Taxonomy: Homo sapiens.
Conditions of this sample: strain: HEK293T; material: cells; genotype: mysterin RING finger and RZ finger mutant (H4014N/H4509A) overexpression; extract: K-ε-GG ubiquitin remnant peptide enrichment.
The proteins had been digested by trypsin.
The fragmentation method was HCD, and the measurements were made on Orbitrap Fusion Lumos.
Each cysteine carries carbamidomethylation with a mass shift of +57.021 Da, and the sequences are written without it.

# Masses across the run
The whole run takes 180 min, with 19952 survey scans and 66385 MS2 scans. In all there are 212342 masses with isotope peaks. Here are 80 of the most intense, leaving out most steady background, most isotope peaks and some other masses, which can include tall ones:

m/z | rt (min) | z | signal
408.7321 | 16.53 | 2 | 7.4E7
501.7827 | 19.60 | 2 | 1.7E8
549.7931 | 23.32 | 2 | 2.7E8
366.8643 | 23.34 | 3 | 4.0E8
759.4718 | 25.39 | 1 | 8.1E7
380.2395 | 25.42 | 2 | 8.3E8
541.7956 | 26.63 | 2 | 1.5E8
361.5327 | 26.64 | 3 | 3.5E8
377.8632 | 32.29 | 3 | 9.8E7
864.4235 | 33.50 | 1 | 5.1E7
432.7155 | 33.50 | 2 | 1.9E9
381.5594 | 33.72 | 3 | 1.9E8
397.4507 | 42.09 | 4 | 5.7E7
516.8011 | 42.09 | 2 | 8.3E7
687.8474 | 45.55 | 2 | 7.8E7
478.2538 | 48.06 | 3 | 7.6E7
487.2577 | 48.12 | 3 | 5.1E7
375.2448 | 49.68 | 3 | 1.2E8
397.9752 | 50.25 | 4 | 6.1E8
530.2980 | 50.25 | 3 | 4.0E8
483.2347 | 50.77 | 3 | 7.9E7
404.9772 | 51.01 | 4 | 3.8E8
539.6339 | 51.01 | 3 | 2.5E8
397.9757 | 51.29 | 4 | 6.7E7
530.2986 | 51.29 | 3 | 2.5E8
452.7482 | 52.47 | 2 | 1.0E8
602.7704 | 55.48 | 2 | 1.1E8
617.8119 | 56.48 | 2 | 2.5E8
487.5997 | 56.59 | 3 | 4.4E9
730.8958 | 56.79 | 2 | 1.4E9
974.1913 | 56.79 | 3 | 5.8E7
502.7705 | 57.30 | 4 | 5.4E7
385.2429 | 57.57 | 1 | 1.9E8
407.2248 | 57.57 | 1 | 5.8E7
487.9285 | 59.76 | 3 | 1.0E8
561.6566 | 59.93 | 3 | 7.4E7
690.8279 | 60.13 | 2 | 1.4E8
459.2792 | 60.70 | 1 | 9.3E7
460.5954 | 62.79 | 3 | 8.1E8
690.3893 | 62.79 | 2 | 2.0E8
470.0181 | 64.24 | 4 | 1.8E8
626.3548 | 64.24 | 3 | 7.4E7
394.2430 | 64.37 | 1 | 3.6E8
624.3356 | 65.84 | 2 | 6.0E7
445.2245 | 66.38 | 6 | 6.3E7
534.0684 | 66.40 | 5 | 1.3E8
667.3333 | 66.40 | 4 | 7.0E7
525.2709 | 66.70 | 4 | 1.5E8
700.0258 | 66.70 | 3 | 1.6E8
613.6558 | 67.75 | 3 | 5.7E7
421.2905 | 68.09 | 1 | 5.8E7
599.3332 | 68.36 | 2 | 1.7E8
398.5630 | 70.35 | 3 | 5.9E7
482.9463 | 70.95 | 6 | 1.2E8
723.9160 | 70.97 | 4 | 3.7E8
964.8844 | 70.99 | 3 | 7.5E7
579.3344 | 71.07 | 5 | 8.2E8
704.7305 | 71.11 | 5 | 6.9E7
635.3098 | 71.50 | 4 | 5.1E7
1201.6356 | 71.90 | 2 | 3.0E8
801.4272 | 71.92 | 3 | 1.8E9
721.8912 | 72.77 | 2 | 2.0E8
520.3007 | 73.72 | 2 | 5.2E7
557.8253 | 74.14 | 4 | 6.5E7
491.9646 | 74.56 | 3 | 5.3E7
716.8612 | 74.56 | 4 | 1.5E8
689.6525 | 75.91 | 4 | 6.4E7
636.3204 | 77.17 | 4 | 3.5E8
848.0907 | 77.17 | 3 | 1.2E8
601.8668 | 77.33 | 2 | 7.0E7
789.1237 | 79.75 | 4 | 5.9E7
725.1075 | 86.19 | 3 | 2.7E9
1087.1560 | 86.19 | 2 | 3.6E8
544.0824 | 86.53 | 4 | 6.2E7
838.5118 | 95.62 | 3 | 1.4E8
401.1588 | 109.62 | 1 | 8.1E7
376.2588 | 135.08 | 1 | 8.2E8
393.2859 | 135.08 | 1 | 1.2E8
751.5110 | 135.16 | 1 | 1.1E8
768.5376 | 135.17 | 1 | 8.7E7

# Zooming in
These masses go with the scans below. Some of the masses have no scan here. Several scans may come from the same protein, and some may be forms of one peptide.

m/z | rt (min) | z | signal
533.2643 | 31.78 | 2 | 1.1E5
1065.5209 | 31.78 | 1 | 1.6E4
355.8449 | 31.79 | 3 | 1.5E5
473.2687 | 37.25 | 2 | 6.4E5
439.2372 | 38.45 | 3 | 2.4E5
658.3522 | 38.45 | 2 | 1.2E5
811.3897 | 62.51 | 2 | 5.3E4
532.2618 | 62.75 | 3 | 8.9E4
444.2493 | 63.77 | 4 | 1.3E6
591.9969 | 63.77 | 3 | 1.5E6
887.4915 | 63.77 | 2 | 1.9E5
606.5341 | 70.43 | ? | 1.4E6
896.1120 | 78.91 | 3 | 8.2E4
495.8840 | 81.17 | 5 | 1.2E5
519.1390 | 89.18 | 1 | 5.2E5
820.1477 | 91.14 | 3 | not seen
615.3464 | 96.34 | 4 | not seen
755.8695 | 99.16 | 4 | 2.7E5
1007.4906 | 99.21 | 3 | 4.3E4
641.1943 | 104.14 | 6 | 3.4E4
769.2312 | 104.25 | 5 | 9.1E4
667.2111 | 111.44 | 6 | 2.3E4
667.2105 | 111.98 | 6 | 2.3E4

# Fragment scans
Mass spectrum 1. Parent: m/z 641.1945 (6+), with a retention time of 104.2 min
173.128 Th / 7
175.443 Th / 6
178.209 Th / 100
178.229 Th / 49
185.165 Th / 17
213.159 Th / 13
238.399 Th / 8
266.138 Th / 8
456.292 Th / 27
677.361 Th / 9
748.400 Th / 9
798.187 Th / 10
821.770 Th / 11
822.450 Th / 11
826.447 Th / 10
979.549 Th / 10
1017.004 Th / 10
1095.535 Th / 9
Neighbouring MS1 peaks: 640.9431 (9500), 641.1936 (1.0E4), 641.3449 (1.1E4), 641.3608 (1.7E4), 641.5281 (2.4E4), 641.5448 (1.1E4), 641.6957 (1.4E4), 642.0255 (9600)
Peptide candidates:
1. IVSQLLTLMDGLKQRAHVIVMAATNRPNSIDPALR, probability 60%
2. something unlisted, probability 40%
Source protein: Transitional endoplasmic reticulum ATPase (VCP, P55072), if the peptide is right
Interpreted peaks: 456.29 y4; 677.36 y12++; 748.40 y14++; 213.16 b2; 185.17 a2

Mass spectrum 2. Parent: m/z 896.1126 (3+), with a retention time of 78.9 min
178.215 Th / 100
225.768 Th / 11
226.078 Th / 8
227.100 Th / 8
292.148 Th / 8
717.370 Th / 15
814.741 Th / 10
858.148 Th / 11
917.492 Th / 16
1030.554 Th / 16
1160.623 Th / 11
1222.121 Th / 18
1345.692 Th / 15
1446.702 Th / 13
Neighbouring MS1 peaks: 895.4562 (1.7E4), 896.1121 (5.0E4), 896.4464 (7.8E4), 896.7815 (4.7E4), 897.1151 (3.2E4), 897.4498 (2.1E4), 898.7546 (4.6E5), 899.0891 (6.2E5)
Peptide candidates:
1. (ac)-TTPANAQNASK(gg)TWELSLYELHR, probability 60%
2. something unlisted, probability 40%
Source protein: E3 ubiquitin-protein ligase RING1 (RING1, Q06587), if the peptide is right
Interpreted peaks: 717.37 y5; 917.49 y7; 1030.55 y8; 1345.69 y10; 814.74 y20+++; 227.10 b2-H2O

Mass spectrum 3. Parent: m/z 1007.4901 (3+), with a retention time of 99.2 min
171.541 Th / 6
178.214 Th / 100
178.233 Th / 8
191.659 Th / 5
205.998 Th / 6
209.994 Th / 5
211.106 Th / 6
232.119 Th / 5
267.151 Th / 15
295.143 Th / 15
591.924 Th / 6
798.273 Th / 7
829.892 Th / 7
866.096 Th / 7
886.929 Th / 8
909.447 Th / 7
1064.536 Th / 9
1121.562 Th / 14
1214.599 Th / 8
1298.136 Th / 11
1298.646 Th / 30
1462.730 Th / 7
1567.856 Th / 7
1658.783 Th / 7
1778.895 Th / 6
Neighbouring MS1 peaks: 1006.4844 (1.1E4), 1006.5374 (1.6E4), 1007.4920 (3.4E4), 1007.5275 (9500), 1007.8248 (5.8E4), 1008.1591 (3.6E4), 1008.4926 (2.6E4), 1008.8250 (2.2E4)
Peptide candidates:
1. FFMPAWNLEIIGTYAQTEMGHGTHLR, probability 60%
2. something unlisted, probability 40%
Source protein: Isoform 2 of Peroxisomal acyl-coenzyme A oxidase 1 (ACOX1, Q15067-2) (or a close relative), if the peptide is right
Interpreted peaks: 1658.78 y15; 829.89 y15++; 1298.14 y23++; 909.45 y24+++; 295.14 b2; 267.15 a2; 1298.65 y23++ iso1

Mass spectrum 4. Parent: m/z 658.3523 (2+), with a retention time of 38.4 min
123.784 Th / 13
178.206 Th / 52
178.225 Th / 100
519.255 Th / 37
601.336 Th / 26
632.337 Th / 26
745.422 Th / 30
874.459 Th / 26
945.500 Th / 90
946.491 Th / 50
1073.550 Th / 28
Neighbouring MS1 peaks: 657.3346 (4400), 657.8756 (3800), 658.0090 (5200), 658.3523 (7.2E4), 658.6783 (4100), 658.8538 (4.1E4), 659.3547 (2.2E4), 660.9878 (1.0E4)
Peptide candidates:
1. K(gg)QAEILQESR, probability 99%
Source protein: Tubulin-specific chaperone A (TBCA, O75347)
Interpreted peaks: 519.26 y4; 632.34 y5; 745.42 y6; 874.46 y7; 945.50 y8; 1073.55 y9

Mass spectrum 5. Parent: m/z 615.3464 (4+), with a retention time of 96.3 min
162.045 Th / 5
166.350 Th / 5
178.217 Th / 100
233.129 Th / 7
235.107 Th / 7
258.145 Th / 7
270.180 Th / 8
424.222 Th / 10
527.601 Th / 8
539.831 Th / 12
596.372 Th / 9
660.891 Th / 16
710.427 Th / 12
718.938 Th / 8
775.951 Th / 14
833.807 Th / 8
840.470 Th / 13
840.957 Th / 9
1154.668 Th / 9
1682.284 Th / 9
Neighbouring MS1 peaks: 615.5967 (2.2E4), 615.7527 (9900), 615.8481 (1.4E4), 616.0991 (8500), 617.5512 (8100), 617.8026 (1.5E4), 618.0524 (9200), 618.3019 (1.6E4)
Peptide candidates:
1. (pyro)-QLAQIK(gg)EMVELPLRHPALFK, probability 90%
Source protein: Transitional endoplasmic reticulum ATPase (VCP, P55072)
Interpreted peaks: 539.83 y9++; 596.37 y10++; 660.89 y11++; 710.43 y12++; 775.95 y13++; 840.47 y14++; 424.22 b4

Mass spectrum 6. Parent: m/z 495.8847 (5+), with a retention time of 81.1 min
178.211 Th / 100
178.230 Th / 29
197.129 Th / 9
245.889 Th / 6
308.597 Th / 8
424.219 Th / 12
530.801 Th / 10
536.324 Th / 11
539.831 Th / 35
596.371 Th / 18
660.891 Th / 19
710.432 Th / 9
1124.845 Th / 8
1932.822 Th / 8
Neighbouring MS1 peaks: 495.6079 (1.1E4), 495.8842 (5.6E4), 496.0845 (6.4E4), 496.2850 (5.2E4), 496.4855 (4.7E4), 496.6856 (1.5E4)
Relative to scan 5, this peptide measures about 17.03 Da heavier. Recurring here: that scan's y9++, y10++, y11++ and y12++.
Peptide candidates:
1. QLAQIK(gg)EMVELPLRHPALFK, probability 60%
2. something unlisted, probability 40%
Source protein: Transitional endoplasmic reticulum ATPase (VCP, P55072), if the peptide is right
Interpreted peaks: 539.83 y9++; 596.37 y10++; 660.89 y11++; 710.43 y12++; 424.22 b4-NH3; 536.32 b5-H2O

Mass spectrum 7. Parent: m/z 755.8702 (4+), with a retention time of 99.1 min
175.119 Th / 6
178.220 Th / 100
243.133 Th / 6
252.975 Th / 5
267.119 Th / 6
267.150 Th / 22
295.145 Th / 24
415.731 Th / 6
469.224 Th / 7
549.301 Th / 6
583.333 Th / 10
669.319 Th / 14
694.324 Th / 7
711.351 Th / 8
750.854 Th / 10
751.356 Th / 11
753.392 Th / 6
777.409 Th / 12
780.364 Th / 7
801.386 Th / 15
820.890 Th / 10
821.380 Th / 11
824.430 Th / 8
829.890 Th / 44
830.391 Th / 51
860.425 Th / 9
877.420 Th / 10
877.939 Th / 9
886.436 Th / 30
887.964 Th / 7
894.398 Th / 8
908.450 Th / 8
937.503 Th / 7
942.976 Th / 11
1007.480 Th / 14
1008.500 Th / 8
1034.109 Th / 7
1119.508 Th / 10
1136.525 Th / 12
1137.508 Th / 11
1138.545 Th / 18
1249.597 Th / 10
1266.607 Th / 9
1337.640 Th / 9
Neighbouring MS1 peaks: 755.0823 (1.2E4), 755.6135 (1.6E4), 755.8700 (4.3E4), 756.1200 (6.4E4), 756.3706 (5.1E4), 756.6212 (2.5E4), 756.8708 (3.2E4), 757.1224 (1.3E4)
Peptide candidates:
1. FFMPAWNLEIIGTYAQTEMGHGTHLR, probability 99%
Source protein: Isoform 2 of Peroxisomal acyl-coenzyme A oxidase 1 (ACOX1, Q15067-2) (or a close relative)
Interpreted peaks: 175.12 y1; 583.33 y5; 777.41 y7; 908.45 y8; 1138.55 y10; 1266.61 y11; 1337.64 y12; 669.32 y12++; 750.85 y13++; 801.39 y14++; 829.89 y15++; 886.44 y16++; 942.98 y17++; 295.15 b2; 780.36 b6; 894.40 b7; 1007.48 b8; 1136.53 b9; 1249.60 b10; 820.89 y15-H2O++; 821.38 y15-NH3++; 877.42 y16-H2O++; 1119.51 b9-NH3; 267.15 a2; 751.36 parent-H2O++++; 243.13 int LE; 711.35 int PAWNLE; 830.39 y15++ iso1

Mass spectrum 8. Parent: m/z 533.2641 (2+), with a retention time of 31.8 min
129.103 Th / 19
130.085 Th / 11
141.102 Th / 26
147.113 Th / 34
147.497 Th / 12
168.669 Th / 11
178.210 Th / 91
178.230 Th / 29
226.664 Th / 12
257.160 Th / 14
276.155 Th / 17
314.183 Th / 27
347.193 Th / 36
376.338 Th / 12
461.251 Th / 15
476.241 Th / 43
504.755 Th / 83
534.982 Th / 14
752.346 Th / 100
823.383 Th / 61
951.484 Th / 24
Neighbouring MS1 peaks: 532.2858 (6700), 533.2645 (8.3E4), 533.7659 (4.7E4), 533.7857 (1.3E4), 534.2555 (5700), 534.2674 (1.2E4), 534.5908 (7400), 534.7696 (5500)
Peptide candidates:
1. K(gg)AFEEAEK, probability 99%
Source protein: Transitional endoplasmic reticulum ATPase (VCP, P55072)
Interpreted peaks: 147.11 y1; 276.16 y2; 347.19 y3; 752.35 y6; 823.38 y7; 314.18 b2; 461.25 b3; 129.10 y1-H2O; 130.09 y1-NH3

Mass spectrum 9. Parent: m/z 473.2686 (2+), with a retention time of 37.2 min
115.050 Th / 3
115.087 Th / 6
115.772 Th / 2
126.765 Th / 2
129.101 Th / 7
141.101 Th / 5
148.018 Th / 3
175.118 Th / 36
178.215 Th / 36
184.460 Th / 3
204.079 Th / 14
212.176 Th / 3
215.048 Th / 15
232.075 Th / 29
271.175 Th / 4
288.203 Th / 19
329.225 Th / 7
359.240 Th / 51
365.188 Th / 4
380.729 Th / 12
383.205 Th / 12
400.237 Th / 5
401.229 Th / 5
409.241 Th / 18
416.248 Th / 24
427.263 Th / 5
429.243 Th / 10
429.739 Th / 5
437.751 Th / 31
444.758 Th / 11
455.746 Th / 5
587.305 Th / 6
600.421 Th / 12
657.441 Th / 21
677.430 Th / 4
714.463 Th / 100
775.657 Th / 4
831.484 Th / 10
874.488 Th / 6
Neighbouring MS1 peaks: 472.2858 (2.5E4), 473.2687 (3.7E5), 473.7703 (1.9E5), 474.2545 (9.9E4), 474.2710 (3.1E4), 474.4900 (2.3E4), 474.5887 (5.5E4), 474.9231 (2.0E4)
Peptide candidates:
1. ACK(gg)LAIR, probability 99%
Source protein: Transitional endoplasmic reticulum ATPase (VCP, P55072)
Interpreted peaks: 175.12 y1; 288.20 y2; 359.24 y3; 714.46 y5; 874.49 y6; 437.75 y6++; 232.08 b2; 271.18 y2-NH3; 204.08 a2; 427.26 int K(gg)LA

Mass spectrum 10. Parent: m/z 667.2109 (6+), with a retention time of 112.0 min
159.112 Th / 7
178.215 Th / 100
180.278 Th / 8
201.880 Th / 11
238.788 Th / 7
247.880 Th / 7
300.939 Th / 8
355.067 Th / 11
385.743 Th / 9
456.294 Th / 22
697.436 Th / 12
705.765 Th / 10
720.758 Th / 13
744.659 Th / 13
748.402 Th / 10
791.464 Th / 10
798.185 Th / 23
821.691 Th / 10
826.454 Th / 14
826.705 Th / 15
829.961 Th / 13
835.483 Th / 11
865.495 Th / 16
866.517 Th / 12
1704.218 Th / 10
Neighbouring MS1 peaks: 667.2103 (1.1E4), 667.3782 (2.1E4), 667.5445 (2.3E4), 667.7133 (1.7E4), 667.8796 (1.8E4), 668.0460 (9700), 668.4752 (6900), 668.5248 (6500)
Peptide candidates:
1. RIVSQLLTLMDGLKQRAHVIVMAATNRPNSIDPALR, probability 60%
2. something unlisted, probability 40%
Source protein: Transitional endoplasmic reticulum ATPase (VCP, P55072), if the peptide is right
Interpreted peaks: 748.40 y14++; 456.29 b4; 697.44 b6; 720.76 b19+++; 791.46 b21+++

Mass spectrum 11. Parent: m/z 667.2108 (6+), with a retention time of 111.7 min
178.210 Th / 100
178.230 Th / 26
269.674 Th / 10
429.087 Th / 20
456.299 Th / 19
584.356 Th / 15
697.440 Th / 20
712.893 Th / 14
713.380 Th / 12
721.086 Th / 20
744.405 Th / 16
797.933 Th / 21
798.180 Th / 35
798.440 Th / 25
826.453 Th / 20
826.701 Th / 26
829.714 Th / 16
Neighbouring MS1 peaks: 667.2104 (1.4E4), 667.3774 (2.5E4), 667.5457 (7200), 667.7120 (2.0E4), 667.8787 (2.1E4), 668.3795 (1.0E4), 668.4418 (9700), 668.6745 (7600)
Peptide candidates:
1. RIVSQLLTLMDGLKQRAHVIVMAATNRPNSIDPALR, probability 60%
2. something unlisted, probability 40%
Source protein: Transitional endoplasmic reticulum ATPase (VCP, P55072), if the peptide is right
Interpreted peaks: 712.89 y13++; 456.30 b4; 584.36 b5; 697.44 b6

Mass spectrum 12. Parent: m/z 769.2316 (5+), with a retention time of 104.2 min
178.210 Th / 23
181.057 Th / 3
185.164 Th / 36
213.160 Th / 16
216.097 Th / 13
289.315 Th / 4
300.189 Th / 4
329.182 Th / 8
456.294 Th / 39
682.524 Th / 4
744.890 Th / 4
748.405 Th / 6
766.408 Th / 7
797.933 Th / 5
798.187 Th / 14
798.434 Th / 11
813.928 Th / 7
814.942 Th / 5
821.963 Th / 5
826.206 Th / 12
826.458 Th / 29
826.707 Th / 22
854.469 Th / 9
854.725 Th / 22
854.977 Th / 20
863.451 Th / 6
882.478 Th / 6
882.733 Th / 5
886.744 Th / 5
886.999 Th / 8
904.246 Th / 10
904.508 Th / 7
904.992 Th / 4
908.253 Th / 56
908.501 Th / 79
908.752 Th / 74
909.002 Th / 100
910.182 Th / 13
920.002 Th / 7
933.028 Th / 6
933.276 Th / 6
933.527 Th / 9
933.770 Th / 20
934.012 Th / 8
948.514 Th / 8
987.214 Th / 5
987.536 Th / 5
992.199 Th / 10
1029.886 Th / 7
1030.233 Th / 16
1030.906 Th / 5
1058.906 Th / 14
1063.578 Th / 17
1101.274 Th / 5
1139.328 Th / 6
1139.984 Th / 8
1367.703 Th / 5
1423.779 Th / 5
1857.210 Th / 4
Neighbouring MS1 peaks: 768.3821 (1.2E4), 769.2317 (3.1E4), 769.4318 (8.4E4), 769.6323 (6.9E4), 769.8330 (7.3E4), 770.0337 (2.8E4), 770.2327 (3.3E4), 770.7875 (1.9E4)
Peptide candidates:
1. IVSQLLTLMDGLKQRAHVIVMAATNRPNSIDPALR, probability 90%
Source protein: Transitional endoplasmic reticulum ATPase (VCP, P55072)
Interpreted peaks: 456.29 y4; 748.41 y14++; 813.93 y15++; 863.45 y16++; 920.00 y17++; 910.18 y25+++; 948.51 y26+++; 992.20 y27+++; 1029.89 y28+++; 1063.58 y29+++; 1101.27 y30+++; 213.16 b2; 300.19 b3; 185.16 a2; 329.18 int SQL

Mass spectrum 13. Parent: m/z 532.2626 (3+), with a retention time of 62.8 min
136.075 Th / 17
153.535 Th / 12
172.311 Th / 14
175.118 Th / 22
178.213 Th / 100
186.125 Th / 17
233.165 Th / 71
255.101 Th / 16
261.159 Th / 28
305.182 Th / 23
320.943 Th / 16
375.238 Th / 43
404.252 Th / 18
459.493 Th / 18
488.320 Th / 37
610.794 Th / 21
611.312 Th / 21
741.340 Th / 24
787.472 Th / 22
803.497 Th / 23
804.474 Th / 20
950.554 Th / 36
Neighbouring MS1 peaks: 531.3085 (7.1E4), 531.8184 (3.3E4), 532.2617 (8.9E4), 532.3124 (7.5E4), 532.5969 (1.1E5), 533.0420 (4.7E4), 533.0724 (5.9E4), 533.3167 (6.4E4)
Peptide candidates:
1. LFDDDDSGK(gg)ISLR, probability 99%
Source protein: Centrin-3 (CETN3, O15182)
Interpreted peaks: 175.12 y1; 375.24 y3; 488.32 y4; 787.47 y6; 741.34 y12++; 261.16 b2; 233.17 a2

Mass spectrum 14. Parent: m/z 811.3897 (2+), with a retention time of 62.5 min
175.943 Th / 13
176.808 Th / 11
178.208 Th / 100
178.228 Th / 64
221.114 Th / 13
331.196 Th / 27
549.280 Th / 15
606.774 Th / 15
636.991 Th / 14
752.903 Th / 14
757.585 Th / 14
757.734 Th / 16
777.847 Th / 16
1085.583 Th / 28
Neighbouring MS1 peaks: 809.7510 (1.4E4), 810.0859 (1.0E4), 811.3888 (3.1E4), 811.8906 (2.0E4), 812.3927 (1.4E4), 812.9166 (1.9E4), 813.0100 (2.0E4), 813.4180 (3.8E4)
Peptide candidates:
1. EVEMK(gg)GVWSMPSK, probability 60%
2. something unlisted, probability 40%
Source protein: Palmitoyl-protein thioesterase ABHD10, mitochondrial (ABHD10, Q9NUJ1), if the peptide is right
Interpreted peaks: 331.20 y3; 549.28 y5

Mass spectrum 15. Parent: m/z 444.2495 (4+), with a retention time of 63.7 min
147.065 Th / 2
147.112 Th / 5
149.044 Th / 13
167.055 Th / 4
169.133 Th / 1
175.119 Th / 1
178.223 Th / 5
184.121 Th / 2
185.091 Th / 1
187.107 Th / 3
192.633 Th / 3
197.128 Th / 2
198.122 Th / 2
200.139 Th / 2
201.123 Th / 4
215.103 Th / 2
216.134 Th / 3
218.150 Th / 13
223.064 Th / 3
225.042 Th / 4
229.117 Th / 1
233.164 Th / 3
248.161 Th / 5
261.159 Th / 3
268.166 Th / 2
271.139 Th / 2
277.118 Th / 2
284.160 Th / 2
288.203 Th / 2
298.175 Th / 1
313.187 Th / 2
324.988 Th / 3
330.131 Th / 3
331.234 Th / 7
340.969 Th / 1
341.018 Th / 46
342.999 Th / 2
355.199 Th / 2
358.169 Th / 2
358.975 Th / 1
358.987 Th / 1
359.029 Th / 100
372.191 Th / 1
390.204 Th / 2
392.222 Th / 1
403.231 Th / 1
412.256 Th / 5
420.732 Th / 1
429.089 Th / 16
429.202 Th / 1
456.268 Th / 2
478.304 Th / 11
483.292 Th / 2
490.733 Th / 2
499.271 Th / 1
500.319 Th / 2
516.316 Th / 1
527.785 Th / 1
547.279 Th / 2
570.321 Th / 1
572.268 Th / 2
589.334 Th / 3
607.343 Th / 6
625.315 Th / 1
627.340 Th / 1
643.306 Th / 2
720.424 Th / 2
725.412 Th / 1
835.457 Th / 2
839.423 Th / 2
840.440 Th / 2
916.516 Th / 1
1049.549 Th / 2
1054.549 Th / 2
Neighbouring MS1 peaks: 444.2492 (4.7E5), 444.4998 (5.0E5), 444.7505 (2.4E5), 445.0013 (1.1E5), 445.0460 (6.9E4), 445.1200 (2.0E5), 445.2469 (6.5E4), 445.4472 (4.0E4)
Peptide candidates:
1. KSPVAK(gg)DVDLEFLAK, probability 99%
Source protein: Transitional endoplasmic reticulum ATPase (VCP, P55072)
Interpreted peaks: 147.11 y1; 218.15 y2; 331.23 y3; 478.30 y4; 607.34 y5; 720.42 y6; 835.46 y7; 1049.55 y9; 216.13 b2; 313.19 b3; 412.26 b4; 483.29 b5; 420.73 b7++; 1054.55 b9; 527.79 b9++; 200.14 y2-H2O; 201.12 y2-NH3; 589.33 y5-H2O; 916.52 y8-H2O; 198.12 b2-H2O; 268.17 int PVA; 284.16 int SPV; 330.13 int DVD; 355.20 int SPVA; 372.19 int LEF-H2O; 390.20 int LEF; 572.27 int K(gg)DVD

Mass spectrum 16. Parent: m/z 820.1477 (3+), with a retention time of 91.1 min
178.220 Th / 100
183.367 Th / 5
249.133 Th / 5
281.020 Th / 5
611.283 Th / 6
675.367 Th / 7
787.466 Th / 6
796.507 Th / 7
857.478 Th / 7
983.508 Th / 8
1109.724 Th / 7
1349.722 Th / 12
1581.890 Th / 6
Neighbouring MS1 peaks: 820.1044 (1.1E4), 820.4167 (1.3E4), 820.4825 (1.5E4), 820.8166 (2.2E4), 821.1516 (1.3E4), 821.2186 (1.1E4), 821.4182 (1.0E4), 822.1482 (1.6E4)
Peptide candidates:
1. RVVITGIGLVTPLGVGTHLVWDR, probability 60%
2. something unlisted, probability 40%
Source protein: 3-oxoacyl-[acyl-carrier-protein] synthase, mitochondrial (OXSM, Q9NWU1), if the peptide is right
Interpreted peaks: 983.51 y8; 1349.72 y12; 675.37 y12++; 796.51 b8; 1109.72 b11

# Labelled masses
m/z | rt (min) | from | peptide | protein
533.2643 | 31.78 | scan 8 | K(gg)AFEEAEK | VCP
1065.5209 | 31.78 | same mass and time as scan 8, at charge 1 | K(gg)AFEEAEK | VCP
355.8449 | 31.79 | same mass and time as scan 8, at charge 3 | K(gg)AFEEAEK | VCP
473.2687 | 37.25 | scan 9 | ACK(gg)LAIR | VCP
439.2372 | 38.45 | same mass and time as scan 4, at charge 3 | K(gg)QAEILQESR | TBCA
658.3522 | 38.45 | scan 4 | K(gg)QAEILQESR | TBCA
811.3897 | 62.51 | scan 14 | EVEMK(gg)GVWSMPSK (uncertain) | ABHD10, if the peptide is right
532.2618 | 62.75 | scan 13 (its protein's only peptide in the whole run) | LFDDDDSGK(gg)ISLR | CETN3 (rests on one peptide)
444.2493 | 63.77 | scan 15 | KSPVAK(gg)DVDLEFLAK | VCP
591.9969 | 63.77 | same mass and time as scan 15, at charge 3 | KSPVAK(gg)DVDLEFLAK | VCP
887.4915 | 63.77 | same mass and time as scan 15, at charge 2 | KSPVAK(gg)DVDLEFLAK | VCP
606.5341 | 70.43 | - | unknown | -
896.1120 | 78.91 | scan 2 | (ac)-TTPANAQNASK(gg)TWELSLYELHR (uncertain) | RING1, if the peptide is right
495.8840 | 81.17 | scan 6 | QLAQIK(gg)EMVELPLRHPALFK (uncertain) | VCP, if the peptide is right
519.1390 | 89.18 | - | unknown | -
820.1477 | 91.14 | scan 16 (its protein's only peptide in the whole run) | RVVITGIGLVTPLGVGTHLVWDR (uncertain) | OXSM, if the peptide is right (rests on one peptide)
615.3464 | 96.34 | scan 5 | (pyro)-QLAQIK(gg)EMVELPLRHPALFK | VCP
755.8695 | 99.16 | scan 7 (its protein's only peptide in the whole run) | FFMPAWNLEIIGTYAQTEMGHGTHLR | ACOX1 (or a close relative) (rests on one peptide)
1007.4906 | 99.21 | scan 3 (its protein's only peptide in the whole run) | FFMPAWNLEIIGTYAQTEMGHGTHLR (uncertain) | ACOX1 (or a close relative), if the peptide is right (rests on one peptide)
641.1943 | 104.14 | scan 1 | IVSQLLTLMDGLKQRAHVIVMAATNRPNSIDPALR (uncertain) | VCP, if the peptide is right
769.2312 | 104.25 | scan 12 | IVSQLLTLMDGLKQRAHVIVMAATNRPNSIDPALR | VCP
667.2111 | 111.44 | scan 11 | RIVSQLLTLMDGLKQRAHVIVMAATNRPNSIDPALR (uncertain) | VCP, if the peptide is right
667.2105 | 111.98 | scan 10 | RIVSQLLTLMDGLKQRAHVIVMAATNRPNSIDPALR (uncertain) | VCP, if the peptide is right

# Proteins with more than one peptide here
- Scans 5, 8, 9, 12 and 15: 5 peptides of Transitional endoplasmic reticulum ATPase (VCP, P55072). These scans cover residues 212-231, 288-295, 324-358, 663-677 and 694-700 of its 806 residues. Scans 1, 6, 10 and 11 may belong here too.